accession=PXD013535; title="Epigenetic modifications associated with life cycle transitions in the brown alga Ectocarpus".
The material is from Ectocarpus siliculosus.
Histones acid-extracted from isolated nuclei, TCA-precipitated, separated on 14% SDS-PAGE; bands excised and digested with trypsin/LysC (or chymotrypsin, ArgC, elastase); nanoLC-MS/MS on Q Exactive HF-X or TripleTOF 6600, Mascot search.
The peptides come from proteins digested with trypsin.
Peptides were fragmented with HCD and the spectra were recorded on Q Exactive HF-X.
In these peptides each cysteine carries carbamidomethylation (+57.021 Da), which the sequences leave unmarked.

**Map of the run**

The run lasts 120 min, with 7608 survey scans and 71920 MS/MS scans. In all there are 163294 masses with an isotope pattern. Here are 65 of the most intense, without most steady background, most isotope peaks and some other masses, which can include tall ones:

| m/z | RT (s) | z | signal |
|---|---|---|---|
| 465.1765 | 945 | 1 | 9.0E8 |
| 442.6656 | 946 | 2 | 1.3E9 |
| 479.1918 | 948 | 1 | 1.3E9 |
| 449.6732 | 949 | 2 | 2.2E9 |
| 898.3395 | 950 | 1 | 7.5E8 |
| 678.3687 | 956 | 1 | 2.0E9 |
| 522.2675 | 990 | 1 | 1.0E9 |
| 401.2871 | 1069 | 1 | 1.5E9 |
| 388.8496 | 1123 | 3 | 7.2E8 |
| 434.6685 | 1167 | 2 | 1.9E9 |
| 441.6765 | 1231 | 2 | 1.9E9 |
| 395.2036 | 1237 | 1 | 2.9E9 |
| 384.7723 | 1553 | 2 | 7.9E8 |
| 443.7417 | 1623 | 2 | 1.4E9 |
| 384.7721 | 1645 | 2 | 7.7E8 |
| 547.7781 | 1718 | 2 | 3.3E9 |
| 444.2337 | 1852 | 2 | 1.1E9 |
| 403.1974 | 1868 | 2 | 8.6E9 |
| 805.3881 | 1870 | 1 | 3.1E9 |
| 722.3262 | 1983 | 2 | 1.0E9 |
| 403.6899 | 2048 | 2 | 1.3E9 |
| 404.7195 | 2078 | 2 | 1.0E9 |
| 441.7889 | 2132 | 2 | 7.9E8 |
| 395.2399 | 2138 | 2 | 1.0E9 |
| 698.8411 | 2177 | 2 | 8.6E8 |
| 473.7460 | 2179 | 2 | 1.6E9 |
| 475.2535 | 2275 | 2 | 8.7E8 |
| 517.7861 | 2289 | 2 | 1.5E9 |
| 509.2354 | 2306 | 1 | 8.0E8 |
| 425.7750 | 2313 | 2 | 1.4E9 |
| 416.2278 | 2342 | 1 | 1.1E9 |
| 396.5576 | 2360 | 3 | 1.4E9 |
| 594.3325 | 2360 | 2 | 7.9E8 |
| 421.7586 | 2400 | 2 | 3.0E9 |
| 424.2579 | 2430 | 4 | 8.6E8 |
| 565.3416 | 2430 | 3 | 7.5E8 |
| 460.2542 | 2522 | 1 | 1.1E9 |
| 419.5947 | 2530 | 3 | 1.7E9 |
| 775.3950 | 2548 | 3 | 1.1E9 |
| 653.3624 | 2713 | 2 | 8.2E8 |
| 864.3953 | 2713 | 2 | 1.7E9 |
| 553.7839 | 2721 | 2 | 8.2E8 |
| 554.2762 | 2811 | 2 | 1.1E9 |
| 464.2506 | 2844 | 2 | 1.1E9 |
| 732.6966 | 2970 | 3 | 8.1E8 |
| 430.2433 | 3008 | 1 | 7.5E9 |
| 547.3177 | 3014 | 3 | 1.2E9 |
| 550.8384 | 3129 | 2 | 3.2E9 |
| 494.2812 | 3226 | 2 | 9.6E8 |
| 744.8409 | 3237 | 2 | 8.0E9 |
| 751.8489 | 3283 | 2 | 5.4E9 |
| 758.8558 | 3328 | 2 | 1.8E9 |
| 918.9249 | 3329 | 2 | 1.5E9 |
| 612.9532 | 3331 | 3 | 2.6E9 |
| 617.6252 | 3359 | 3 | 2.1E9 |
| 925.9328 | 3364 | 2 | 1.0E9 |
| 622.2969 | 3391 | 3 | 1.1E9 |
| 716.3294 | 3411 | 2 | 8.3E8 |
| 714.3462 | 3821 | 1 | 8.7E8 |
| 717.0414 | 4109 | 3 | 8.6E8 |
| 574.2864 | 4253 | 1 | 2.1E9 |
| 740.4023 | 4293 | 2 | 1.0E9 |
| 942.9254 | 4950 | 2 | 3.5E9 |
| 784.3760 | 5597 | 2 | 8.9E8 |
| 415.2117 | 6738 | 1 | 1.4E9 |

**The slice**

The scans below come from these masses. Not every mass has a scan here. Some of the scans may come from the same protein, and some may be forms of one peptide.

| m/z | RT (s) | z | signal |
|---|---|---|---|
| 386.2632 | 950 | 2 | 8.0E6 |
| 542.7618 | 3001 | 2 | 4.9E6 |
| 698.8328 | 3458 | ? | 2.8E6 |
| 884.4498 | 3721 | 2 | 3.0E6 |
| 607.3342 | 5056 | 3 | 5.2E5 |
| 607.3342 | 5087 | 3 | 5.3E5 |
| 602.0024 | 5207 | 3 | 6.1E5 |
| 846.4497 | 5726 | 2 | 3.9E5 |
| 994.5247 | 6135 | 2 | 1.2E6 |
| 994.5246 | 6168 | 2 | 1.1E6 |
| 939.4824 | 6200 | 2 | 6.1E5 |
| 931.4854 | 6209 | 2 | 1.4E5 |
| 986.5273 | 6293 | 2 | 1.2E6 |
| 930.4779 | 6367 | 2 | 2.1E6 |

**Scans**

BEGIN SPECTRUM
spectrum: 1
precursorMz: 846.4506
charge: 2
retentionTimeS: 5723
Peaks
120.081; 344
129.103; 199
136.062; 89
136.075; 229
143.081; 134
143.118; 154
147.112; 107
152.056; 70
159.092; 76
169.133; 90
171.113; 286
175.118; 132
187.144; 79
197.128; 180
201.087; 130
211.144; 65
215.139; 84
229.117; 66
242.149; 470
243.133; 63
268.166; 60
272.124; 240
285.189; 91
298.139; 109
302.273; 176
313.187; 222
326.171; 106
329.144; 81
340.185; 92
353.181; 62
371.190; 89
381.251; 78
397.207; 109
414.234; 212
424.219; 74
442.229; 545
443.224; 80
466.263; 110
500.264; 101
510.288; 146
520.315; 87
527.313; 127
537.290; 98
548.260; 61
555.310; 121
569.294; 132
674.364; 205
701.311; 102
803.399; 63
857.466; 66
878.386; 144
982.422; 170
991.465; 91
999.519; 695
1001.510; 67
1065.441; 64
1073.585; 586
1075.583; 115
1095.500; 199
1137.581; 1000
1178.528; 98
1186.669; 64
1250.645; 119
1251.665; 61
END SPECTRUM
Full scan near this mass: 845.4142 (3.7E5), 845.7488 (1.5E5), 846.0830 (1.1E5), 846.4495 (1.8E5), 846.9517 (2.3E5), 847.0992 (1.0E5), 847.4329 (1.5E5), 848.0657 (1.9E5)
Matches: {"GLAAEIPEDLYM[Oxidation]LIK": "99%"}
From: Small ribosomal subunit protein uS15 N-terminal domain-containing protein (Esi_0133_0088, D7FJH0)
Fragment ions:
y1-H2O: 129.103
immonium Y: 136.075
a2: 143.118
y1: 147.112
b2: 171.113
b3: 242.149
int AAE: 272.124
a4: 285.189
b4: 313.187
int EIP: 340.185
a5: 414.234
b5-H2O: 424.219
b5: 442.229
y4: 520.315
a6: 527.313
b6: 555.310
y9²⁺: 569.294
y9-CH4SO: 1073.585
y9: 1137.581
y10-CH4SO: 1186.669

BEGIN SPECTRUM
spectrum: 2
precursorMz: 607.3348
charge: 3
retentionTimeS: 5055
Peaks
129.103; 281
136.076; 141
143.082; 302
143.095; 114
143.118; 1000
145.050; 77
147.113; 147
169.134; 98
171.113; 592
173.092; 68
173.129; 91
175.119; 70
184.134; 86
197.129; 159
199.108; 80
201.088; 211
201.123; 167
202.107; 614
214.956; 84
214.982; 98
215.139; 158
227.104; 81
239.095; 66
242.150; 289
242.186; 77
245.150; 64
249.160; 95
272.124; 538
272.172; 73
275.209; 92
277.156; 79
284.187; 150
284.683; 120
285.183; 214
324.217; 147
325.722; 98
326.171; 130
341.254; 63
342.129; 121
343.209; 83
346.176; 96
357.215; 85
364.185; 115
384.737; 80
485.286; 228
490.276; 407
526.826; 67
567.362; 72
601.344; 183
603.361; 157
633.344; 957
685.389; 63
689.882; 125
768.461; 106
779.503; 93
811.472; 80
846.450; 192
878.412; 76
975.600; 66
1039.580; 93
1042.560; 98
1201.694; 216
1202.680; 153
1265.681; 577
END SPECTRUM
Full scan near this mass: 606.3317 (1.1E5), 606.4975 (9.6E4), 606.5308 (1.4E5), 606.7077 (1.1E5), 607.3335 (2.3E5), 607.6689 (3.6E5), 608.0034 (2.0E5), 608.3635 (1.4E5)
Against scan 1, this peptide measures about 128.10 Da heavier. The peaks in common include that scan's b2, b3 and y1. Moved by the same mass, divided by the ion's charge: scan 1's y9 to 1265.681 (y10 here), y9²⁺ to 633.344 (y10²⁺ here).
Matches: {"GLAAEIPEDLYM[Oxidation]LIKK": "99%"}
From: Small ribosomal subunit protein uS15 N-terminal domain-containing protein (Esi_0133_0088, D7FJH0)
Fragment ions:
y1-H2O: 129.103
immonium Y: 136.076
a2: 143.118
y1: 147.113
b2: 171.113
b3: 242.150
int AAE: 272.124
y2: 275.209
int PED: 342.129
y10-CH4SO²⁺: 601.344
y10²⁺: 633.344
y11²⁺: 689.882
y6: 811.472
y8: 1039.580
y10: 1265.681

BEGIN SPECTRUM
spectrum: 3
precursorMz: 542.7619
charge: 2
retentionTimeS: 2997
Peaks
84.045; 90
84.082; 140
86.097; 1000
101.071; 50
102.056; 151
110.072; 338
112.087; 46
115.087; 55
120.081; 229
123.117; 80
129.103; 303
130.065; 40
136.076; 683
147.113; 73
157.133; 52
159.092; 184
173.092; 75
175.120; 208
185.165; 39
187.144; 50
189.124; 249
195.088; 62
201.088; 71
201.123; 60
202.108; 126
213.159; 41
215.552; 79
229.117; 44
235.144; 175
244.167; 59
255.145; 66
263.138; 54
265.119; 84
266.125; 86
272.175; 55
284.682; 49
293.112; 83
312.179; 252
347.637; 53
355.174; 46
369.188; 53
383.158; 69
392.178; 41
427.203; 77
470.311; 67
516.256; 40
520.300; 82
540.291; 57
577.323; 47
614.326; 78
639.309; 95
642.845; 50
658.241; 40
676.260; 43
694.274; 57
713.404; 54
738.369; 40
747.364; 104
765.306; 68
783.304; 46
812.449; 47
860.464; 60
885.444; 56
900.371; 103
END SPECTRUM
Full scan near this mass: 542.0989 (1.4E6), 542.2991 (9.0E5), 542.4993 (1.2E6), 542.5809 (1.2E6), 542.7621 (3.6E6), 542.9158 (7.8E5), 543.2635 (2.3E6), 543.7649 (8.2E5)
Matches: {"YESSSASALVA": "55%"}
From: Small ribosomal subunit protein uS15 N-terminal domain-containing protein (Esi_0133_0088, D7FJH0), if the peptide is right
Fragment ions:
immonium E-H2O: 84.045
immonium L/I: 86.097
immonium E: 102.056
immonium Y: 136.076
y2: 189.124
a2: 265.119
b2: 293.112
b7-H2O: 694.274
b8-H2O: 765.306
b8: 783.304

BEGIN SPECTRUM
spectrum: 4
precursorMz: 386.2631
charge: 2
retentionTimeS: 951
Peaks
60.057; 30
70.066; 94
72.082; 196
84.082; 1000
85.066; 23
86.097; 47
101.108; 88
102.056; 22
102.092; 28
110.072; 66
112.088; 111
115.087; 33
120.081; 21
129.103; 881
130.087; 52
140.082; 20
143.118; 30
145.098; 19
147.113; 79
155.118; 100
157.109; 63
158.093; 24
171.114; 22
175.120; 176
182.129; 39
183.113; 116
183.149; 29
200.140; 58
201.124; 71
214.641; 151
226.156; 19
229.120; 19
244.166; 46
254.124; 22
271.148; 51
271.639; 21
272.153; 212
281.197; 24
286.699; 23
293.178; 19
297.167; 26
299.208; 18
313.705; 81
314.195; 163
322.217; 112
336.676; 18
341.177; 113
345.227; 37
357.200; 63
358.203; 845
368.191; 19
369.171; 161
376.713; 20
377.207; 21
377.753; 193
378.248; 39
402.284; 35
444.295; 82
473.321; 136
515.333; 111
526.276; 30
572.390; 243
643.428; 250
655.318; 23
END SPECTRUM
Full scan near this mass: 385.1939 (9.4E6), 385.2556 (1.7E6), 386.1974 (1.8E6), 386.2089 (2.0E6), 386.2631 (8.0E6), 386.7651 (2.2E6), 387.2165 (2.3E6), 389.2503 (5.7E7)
Matches: {"KAVAVRK": "85%"}
From: Small ribosomal subunit protein uS15 N-terminal domain-containing protein (Esi_0133_0088, D7FJH0)
Fragment ions:
immonium V: 72.082
immonium K-NH3: 84.082
a1: 101.108
immonium R-NH3: 112.088
y1-H2O: 129.103
y1-NH3: 130.087
y1: 147.113
b2-H2O: 182.129
b2-NH3: 183.113
b2: 200.140
b5-H2O²⁺: 226.156
b3-H2O: 281.197
y5²⁺: 286.699
b3: 299.208
y6-NH3²⁺: 313.705
y6²⁺: 322.217
prec-NH3²⁺: 377.753
y3: 402.284
y4: 473.321
y5: 572.390
y6: 643.428

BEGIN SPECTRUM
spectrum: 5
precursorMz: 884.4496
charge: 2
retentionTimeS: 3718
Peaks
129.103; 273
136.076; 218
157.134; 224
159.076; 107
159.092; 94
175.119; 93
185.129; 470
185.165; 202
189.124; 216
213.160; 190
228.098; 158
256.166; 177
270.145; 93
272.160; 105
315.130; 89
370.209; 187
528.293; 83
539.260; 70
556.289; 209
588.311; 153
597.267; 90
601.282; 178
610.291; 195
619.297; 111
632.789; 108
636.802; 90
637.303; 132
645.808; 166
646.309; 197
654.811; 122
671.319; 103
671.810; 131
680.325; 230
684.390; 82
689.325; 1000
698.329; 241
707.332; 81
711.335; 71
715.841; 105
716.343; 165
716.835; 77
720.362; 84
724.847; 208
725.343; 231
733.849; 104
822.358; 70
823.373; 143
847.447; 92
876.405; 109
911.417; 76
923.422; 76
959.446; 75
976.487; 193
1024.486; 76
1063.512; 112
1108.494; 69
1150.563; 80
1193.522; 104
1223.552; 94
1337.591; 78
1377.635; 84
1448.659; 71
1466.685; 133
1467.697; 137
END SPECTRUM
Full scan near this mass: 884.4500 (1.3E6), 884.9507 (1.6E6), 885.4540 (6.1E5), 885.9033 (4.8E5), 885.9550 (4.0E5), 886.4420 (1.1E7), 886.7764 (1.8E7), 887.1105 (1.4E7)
Matches: {"LAANWKYESSSASALVA": "99%"}
From: Small ribosomal subunit protein uS15 N-terminal domain-containing protein (Esi_0133_0088, D7FJH0)
Fragment ions:
immonium Y: 136.076
a2: 157.134
int SA: 159.076
immonium W: 159.092
b2: 185.129
int LV-CO: 185.165
y2: 189.124
int LV: 213.160
b3: 256.166
int SAL: 272.160
b4: 370.209
a5: 528.293
b5-NH3: 539.260
b5: 556.289
b11-H2O²⁺: 610.291
b11²⁺: 619.297
b12-H2O²⁺: 645.808
b12-NH3²⁺: 646.309
b12²⁺: 654.811
b6: 684.390
b13-H2O²⁺: 689.325
b13²⁺: 698.329
b14-H2O²⁺: 724.847
b14-NH3²⁺: 725.343
b14²⁺: 733.849
b7: 847.447
b8: 976.487
b9: 1063.512
b10: 1150.563
b13-H2O: 1377.635
b14: 1466.685
b14 iso1: 1467.697

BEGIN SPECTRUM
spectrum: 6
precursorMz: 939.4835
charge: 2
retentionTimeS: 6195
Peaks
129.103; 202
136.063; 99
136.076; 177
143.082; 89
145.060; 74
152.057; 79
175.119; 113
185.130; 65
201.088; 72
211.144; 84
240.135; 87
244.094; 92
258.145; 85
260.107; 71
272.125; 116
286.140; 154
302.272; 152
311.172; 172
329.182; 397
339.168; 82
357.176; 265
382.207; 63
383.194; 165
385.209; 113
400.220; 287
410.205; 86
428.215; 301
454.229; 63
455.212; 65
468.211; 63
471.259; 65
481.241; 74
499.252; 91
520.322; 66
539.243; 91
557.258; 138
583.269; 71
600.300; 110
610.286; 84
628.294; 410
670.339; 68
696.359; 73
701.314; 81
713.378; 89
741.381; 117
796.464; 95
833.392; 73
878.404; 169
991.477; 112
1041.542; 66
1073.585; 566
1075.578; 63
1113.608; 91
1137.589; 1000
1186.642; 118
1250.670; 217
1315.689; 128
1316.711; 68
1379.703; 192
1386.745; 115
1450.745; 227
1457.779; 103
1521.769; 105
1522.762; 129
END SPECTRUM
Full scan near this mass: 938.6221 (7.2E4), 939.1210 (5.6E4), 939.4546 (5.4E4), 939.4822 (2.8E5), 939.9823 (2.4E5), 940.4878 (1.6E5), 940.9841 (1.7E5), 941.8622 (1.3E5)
Relative to scan 1, the neutral mass is about 186.07 Da heavier. Shared peaks include scan 1's y4 and y9. Moved by the same mass: that scan's b2 to 357.176 (b4 here), b3 to 428.215 (b5 here), b4 to 499.252 (b6 here), b5 to 628.294 (b7 here), b6 to 741.381 (b8 here).
Matches: {"AN[Deamidated]GLAAEIPEDLYM[Oxidation]LIK": "98%"}
From: Small ribosomal subunit protein uS15 N-terminal domain-containing protein (Esi_0133_0088, D7FJH0)
Fragment ions:
y1-H2O: 129.103
immonium Y: 136.076
int AA: 143.082
int LA: 185.130
int AE: 201.088
int IP: 211.144
b3: 244.094
int AAE: 272.125
int N[Deamidated]GL: 286.140
a4: 329.182
b4-H2O: 339.168
b4: 357.176
int LAAE: 385.209
a5: 400.220
b5-H2O: 410.205
b5: 428.215
int IPED: 455.212
a6: 471.259
b6-H2O: 481.241
b6: 499.252
y4: 520.322
a7: 600.300
b7-H2O: 610.286
b7: 628.294
b8: 741.381
y6: 796.464
y9-CH4SO: 1073.585
y9: 1137.589
y10: 1250.670
y11: 1379.703
y12-CH4SO: 1386.745
y12: 1450.745
y13: 1521.769
y13 iso1: 1522.762

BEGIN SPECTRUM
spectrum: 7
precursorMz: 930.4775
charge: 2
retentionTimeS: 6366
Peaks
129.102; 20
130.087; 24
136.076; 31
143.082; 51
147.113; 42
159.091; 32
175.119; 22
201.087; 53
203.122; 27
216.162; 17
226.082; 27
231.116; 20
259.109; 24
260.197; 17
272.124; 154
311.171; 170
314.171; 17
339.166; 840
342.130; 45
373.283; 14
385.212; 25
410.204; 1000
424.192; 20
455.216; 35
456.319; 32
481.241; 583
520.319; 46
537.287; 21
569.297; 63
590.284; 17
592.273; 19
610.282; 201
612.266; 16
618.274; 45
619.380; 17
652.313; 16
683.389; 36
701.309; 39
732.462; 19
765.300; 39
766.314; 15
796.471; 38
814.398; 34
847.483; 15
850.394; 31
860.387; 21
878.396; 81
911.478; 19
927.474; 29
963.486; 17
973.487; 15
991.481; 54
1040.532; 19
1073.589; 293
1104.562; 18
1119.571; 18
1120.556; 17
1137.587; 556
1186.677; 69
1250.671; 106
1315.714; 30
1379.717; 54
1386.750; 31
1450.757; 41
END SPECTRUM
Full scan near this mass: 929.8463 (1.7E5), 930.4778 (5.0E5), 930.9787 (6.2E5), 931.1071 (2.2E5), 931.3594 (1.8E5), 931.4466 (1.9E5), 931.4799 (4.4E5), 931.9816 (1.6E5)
Relative to scan 6, this peptide measures about 18.01 Da lighter. The peaks in common include that scan's y4, y6, y9, y10, y11 and y12. Shifted by that mass: that scan's b3 to 226.082, b4 to 339.166, b5 to 410.204, b6 to 481.241, b7 to 610.282.
Matches: {"AN[Ammonia-loss]GLAAEIPEDLYM[Oxidation]LIK": "70%"}
From: Small ribosomal subunit protein uS15 N-terminal domain-containing protein (Esi_0133_0088, D7FJH0), if the peptide is right
Fragment ions:
y1-H2O: 129.102
y1-NH3: 130.087
immonium Y: 136.076
int AA: 143.082
y1: 147.113
int AE: 201.087
b3: 226.082
y2: 260.197
int AAE: 272.124
a4: 311.171
int AEI: 314.171
b4: 339.166
int PED: 342.130
y3: 373.283
int LAAE: 385.212
b5: 410.204
int LYM[Oxidation]: 424.192
int IPED: 455.216
y4-CH4SO: 456.319
b6: 481.241
y4: 520.319
y9²⁺: 569.297
b7-H2O: 592.273
b7: 610.282
int PEDLY: 618.274
y5-CH4SO: 619.380
y5: 683.389
y6-CH4SO: 732.462
y6: 796.471
y8: 1040.532
y9-CH4SO: 1073.589
y9-H2O: 1119.571
y9-NH3: 1120.556
y9: 1137.587
y10-CH4SO: 1186.677
y10: 1250.671
y11-CH4SO: 1315.714
y11: 1379.717
y12-CH4SO: 1386.750
y12: 1450.757

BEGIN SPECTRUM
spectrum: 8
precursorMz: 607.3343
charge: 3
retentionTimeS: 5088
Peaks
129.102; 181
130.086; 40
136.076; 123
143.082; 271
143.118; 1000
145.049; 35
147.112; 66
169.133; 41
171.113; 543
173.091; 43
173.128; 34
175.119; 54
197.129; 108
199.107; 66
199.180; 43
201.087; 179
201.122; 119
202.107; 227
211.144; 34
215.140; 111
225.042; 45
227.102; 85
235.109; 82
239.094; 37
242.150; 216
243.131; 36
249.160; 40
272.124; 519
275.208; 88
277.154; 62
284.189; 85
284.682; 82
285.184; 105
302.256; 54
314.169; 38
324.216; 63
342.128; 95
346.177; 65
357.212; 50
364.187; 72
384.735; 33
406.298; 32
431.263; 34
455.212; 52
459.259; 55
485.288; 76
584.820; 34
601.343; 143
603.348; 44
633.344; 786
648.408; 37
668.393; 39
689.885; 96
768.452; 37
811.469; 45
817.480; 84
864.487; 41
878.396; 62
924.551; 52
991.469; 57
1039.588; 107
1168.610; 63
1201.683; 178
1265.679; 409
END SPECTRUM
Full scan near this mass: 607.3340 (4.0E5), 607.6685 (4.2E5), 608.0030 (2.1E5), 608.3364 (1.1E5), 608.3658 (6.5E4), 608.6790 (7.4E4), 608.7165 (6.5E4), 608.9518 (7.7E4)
The same precursor as scan 2. Recurring here: scan 2's b3, y1, y2, y6, y8, y10, y10²⁺ and y11²⁺.
Matches: {"GLAAEIPEDLYM[Oxidation]LIKK": "99%"}
From: Small ribosomal subunit protein uS15 N-terminal domain-containing protein (Esi_0133_0088, D7FJH0)
Fragment ions:
y1-H2O: 129.102
y1-NH3: 130.086
immonium Y: 136.076
int AA: 143.082
a2: 143.118
y1: 147.112
b2: 171.113
int AE-CO: 173.091
int PE-CO: 199.107
int AE: 201.087
int IP: 211.144
int EI-CO: 215.140
int PE: 227.102
b3: 242.150
int EI: 243.131
int LY-CO: 249.160
int AAE: 272.124
y2: 275.208
int LY: 277.154
int AEI: 314.169
int PED: 342.128
int IPED: 455.212
y9²⁺: 584.820
y10-CH4SO²⁺: 601.343
y10²⁺: 633.344
y5: 648.408
y11²⁺: 689.885
y6: 811.469
y7: 924.551
y8: 1039.588
y9: 1168.610
y10-CH4SO: 1201.683
y10: 1265.679

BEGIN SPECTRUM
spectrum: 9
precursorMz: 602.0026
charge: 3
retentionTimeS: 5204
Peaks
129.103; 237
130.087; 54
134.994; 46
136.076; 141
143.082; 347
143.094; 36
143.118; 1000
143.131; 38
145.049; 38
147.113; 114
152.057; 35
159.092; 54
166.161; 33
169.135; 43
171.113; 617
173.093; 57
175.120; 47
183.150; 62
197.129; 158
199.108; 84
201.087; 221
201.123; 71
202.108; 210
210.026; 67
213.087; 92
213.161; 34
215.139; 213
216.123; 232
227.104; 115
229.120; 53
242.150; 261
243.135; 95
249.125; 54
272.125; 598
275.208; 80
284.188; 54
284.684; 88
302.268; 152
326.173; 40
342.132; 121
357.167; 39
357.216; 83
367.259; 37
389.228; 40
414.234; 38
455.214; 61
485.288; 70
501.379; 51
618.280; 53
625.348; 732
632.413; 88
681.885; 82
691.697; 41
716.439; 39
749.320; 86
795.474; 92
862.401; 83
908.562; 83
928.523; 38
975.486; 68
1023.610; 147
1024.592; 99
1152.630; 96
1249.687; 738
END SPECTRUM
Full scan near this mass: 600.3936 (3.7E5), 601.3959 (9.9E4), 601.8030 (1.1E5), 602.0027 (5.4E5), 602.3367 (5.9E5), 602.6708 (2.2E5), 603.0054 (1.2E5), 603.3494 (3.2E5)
Against scan 8, this peptide measures about 16.00 Da lighter. Recurring here: scan 8's b2, b3, y1 and y2. Shifted by that mass: scan 8's y5 to 632.413, y6 to 795.474, y7 to 908.562, y9 to 1152.630, y10 to 1249.687.
Matches: {"GLAAEIPEDLYMLIKK": "99%"}
From: Small ribosomal subunit protein uS15 N-terminal domain-containing protein (Esi_0133_0088, D7FJH0)
Fragment ions:
y1-H2O: 129.103
y1-NH3: 130.087
immonium Y: 136.076
int AA: 143.082
a2: 143.118
y1: 147.113
b2: 171.113
int AE-CO: 173.093
int PE-CO: 199.108
int AE: 201.087
int DL-CO: 201.123
int EI-CO: 215.139
int PE: 227.104
int DL: 229.120
b3: 242.150
int EI: 243.135
int AAE: 272.125
y2: 275.208
int PED: 342.132
int IPED: 455.214
y4: 501.379
int PEDLY: 618.280
y10²⁺: 625.348
y5: 632.413
y11²⁺: 681.885
int PEDLYM: 749.320
y6: 795.474
y7: 908.562
y9: 1152.630
y10: 1249.687

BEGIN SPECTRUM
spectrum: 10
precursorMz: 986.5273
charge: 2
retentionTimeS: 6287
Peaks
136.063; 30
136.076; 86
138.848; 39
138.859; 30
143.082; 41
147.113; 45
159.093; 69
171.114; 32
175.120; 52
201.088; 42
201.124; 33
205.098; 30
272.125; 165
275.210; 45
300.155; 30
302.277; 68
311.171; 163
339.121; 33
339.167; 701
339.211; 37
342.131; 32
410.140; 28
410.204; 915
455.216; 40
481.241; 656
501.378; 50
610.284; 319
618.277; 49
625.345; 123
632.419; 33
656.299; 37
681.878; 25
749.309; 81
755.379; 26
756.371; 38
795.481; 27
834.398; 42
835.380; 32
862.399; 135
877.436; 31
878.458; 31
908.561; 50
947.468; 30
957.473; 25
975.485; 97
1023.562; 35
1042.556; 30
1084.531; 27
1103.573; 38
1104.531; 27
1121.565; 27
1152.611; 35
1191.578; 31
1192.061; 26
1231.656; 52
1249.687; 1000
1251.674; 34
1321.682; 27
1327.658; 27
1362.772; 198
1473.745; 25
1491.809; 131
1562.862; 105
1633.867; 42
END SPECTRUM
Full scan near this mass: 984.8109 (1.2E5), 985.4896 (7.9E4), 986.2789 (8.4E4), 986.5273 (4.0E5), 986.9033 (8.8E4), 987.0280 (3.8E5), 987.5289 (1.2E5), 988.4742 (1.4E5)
Relative to scan 9, the neutral mass is about 168.05 Da heavier. Shared peaks include scan 9's y2, y4, y5, y6, y7, y10, y10²⁺ and y11²⁺. Moved by the same mass: that scan's b2 to 339.167 (b4 here), b3 to 410.204 (b5 here).
Matches: {"AN[Ammonia-loss]GLAAEIPEDLYMLIKK": "70%"}
From: Small ribosomal subunit protein uS15 N-terminal domain-containing protein (Esi_0133_0088, D7FJH0), if the peptide is right
Fragment ions:
immonium Y: 136.076
int AA: 143.082
y1: 147.113
int GL: 171.114
int AE: 201.088
int AAE: 272.125
y2: 275.210
a4: 311.171
b4: 339.167
int PED: 342.131
b5: 410.204
int IPED: 455.216
b6: 481.241
y4: 501.378
b7: 610.284
int PEDLY: 618.277
y10²⁺: 625.345
y5: 632.419
y11²⁺: 681.878
y6: 795.481
y7: 908.561
y10-H2O: 1231.656
y10: 1249.687
y11: 1362.772
y12: 1491.809
y13: 1562.862
y14: 1633.867

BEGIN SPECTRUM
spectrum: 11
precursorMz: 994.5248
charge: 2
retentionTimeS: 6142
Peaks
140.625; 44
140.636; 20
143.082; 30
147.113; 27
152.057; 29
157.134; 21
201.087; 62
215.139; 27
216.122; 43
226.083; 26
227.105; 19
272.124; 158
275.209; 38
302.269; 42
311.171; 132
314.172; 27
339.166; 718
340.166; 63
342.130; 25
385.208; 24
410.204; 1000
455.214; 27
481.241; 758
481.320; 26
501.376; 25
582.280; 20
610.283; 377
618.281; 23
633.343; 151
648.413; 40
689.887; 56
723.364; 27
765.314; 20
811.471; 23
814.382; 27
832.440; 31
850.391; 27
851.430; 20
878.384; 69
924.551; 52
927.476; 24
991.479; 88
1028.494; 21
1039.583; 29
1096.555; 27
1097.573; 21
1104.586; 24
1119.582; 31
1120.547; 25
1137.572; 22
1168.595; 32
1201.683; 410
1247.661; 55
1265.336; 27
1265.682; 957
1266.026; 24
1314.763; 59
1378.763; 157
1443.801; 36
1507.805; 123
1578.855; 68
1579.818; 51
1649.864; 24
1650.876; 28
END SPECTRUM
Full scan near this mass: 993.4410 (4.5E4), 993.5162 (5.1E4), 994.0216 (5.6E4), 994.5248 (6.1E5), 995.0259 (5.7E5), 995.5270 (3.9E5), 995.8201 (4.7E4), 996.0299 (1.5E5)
Compared with scan 2, the neutral mass is about 168.05 Da heavier. Recurring here: that scan's y1, y2, y6, y8, y10, y10²⁺ and y11²⁺. Moved by the same mass: that scan's b2 to 339.166 (b4 here), b3 to 410.204 (b5 here).
Matches: {"AN[Ammonia-loss]GLAAEIPEDLYM[Oxidation]LIKK": "70%"}
From: Small ribosomal subunit protein uS15 N-terminal domain-containing protein (Esi_0133_0088, D7FJH0), if the peptide is right
Fragment ions:
int AA: 143.082
y1: 147.113
int AE: 201.087
b3: 226.083
int AAE: 272.124
y2: 275.209
a4: 311.171
int AEI: 314.172
b4: 339.166
int PED: 342.130
int LAAE: 385.208
b5: 410.204
int IPED: 455.214
b6: 481.241
y4: 501.376
b7: 610.283
int PEDLY: 618.281
y10²⁺: 633.343
y5: 648.413
y11²⁺: 689.887
b8: 723.364
int PEDLYM[Oxidation]: 765.314
y6: 811.471
y7: 924.551
y8: 1039.583
y10-CH4SO: 1201.683
y10-H2O: 1247.661
y10: 1265.682
y11-CH4SO: 1314.763
y11: 1378.763
y12-CH4SO: 1443.801
y12: 1507.805
y13: 1578.855
y14: 1649.864
y14 iso1: 1650.876

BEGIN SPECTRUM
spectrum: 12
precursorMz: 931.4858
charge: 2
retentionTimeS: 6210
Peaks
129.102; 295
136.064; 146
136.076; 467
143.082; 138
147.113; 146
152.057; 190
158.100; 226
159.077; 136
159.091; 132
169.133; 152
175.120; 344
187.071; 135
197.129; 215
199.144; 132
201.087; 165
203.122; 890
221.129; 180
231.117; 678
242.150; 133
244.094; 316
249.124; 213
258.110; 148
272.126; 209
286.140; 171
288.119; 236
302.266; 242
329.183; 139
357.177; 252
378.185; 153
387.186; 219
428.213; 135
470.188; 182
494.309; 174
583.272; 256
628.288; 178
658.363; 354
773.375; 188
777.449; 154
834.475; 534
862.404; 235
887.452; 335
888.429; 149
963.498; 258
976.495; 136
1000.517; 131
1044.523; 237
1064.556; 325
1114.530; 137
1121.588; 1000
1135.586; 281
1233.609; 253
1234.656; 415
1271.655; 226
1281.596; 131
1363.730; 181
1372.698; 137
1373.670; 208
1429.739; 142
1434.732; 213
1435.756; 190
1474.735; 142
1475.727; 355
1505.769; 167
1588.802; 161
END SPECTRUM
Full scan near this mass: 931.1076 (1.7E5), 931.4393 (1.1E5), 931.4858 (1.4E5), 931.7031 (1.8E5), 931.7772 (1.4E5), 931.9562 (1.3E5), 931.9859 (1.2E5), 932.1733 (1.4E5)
Relative to scan 6, the neutral mass is about 16.00 Da lighter. Recurring here: scan 6's b3, b4, b5 and b7. Moved by the same mass: that scan's y9 to 1121.588, y10 to 1234.656, y11 to 1363.730, y12 to 1434.732, y13 to 1505.769.
Matches: {"AN[Deamidated]GLAAEIPEDLYMLIK": "98%"}
From: Small ribosomal subunit protein uS15 N-terminal domain-containing protein (Esi_0133_0088, D7FJH0)
Fragment ions:
y1-H2O: 129.102
immonium Y: 136.076
y1: 147.113
a2: 159.077
b2: 187.071
int GLA: 242.150
b3: 244.094
int AAE: 272.126
int N[Deamidated]GL: 286.140
a4: 329.183
b4: 357.177
b5: 428.213
b7: 628.288
y16-NH3²⁺: 887.452
y9: 1121.588
y10: 1234.656
y11: 1363.730
y12: 1434.732
y13: 1505.769

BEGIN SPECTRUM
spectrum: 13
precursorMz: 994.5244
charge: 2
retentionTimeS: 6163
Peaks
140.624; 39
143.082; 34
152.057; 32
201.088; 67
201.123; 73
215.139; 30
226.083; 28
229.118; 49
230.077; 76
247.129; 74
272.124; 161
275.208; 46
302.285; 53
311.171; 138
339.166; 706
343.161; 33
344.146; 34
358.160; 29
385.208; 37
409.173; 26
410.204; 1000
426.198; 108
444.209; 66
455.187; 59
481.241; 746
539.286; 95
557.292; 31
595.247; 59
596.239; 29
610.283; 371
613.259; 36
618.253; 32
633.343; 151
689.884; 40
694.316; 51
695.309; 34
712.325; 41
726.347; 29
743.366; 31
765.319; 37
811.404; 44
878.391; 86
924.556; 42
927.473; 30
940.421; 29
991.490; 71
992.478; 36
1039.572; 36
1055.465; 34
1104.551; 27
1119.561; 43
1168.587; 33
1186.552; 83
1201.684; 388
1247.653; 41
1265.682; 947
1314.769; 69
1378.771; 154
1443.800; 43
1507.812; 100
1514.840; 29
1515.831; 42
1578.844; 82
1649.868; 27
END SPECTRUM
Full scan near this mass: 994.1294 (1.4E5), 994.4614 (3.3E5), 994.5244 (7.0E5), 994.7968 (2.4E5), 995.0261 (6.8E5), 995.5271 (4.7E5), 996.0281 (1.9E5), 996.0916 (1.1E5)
Against scan 2, the neutral mass is about 168.05 Da heavier. Recurring here: scan 2's y2, y8, y10, y10²⁺ and y11²⁺. Moved by the same mass: scan 2's b2 to 339.166 (b4 here), b3 to 410.204 (b5 here).
Matches: {"AN[Ammonia-loss]GLAAEIPEDLYM[Oxidation]LIKK": "70%"}
From: Small ribosomal subunit protein uS15 N-terminal domain-containing protein (Esi_0133_0088, D7FJH0), if the peptide is right
Fragment ions:
int AA: 143.082
int AE: 201.088
int DL-CO: 201.123
b3: 226.083
int DL: 229.118
int AAE: 272.124
y2: 275.208
a4: 311.171
b4: 339.166
int EDL: 358.160
int LAAE: 385.208
b5: 410.204
b6: 481.241
b7: 610.283
y10²⁺: 633.343
y11²⁺: 689.884
y7: 924.556
y8: 1039.572
y10-CH4SO: 1201.684
y10: 1265.682
y11-CH4SO: 1314.769
y11: 1378.771
y12: 1507.812
y13-CH4SO: 1514.840
y13-CH4SO iso1: 1515.831
y13: 1578.844
y14: 1649.868

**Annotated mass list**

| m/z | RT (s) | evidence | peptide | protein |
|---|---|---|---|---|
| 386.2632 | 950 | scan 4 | KAVAVRK | Small ribosomal subunit protein uS15 N-terminal domain-containing protein (D7FJH0) |
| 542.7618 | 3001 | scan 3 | YESSSASALVA (uncertain) | Small ribosomal subunit protein uS15 N-terminal domain-containing protein (D7FJH0), if the peptide is right |
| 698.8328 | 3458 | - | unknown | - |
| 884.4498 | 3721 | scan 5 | LAANWKYESSSASALVA | Small ribosomal subunit protein uS15 N-terminal domain-containing protein (D7FJH0) |
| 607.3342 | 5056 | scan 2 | GLAAEIPEDLYM[Oxidation]LIKK | Small ribosomal subunit protein uS15 N-terminal domain-containing protein (D7FJH0) |
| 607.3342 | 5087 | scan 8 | GLAAEIPEDLYM[Oxidation]LIKK | Small ribosomal subunit protein uS15 N-terminal domain-containing protein (D7FJH0) |
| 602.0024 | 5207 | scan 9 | GLAAEIPEDLYMLIKK | Small ribosomal subunit protein uS15 N-terminal domain-containing protein (D7FJH0) |
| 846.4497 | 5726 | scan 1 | GLAAEIPEDLYM[Oxidation]LIK | Small ribosomal subunit protein uS15 N-terminal domain-containing protein (D7FJH0) |
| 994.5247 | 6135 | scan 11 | AN[Ammonia-loss]GLAAEIPEDLYM[Oxidation]LIKK (uncertain) | Small ribosomal subunit protein uS15 N-terminal domain-containing protein (D7FJH0), if the peptide is right |
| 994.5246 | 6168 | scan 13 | AN[Ammonia-loss]GLAAEIPEDLYM[Oxidation]LIKK (uncertain) | Small ribosomal subunit protein uS15 N-terminal domain-containing protein (D7FJH0), if the peptide is right |
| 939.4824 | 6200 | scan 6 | AN[Deamidated]GLAAEIPEDLYM[Oxidation]LIK | Small ribosomal subunit protein uS15 N-terminal domain-containing protein (D7FJH0) |
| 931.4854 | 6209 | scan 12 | AN[Deamidated]GLAAEIPEDLYMLIK | Small ribosomal subunit protein uS15 N-terminal domain-containing protein (D7FJH0) |
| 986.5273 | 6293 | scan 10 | AN[Ammonia-loss]GLAAEIPEDLYMLIKK (uncertain) | Small ribosomal subunit protein uS15 N-terminal domain-containing protein (D7FJH0), if the peptide is right |
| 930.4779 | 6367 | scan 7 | AN[Ammonia-loss]GLAAEIPEDLYM[Oxidation]LIK (uncertain) | Small ribosomal subunit protein uS15 N-terminal domain-containing protein (D7FJH0), if the peptide is right |

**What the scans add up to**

- Scans 1, 2, 4, 5, 6, 8, 9 and 12: 5 peptides of Small ribosomal subunit protein uS15 N-terminal domain-containing protein (Esi_0133_0088, D7FJH0). These scans cover residues 107-130 and 165-181 of its 181 residues. Scans 3, 7, 10, 11 and 13 may belong here too.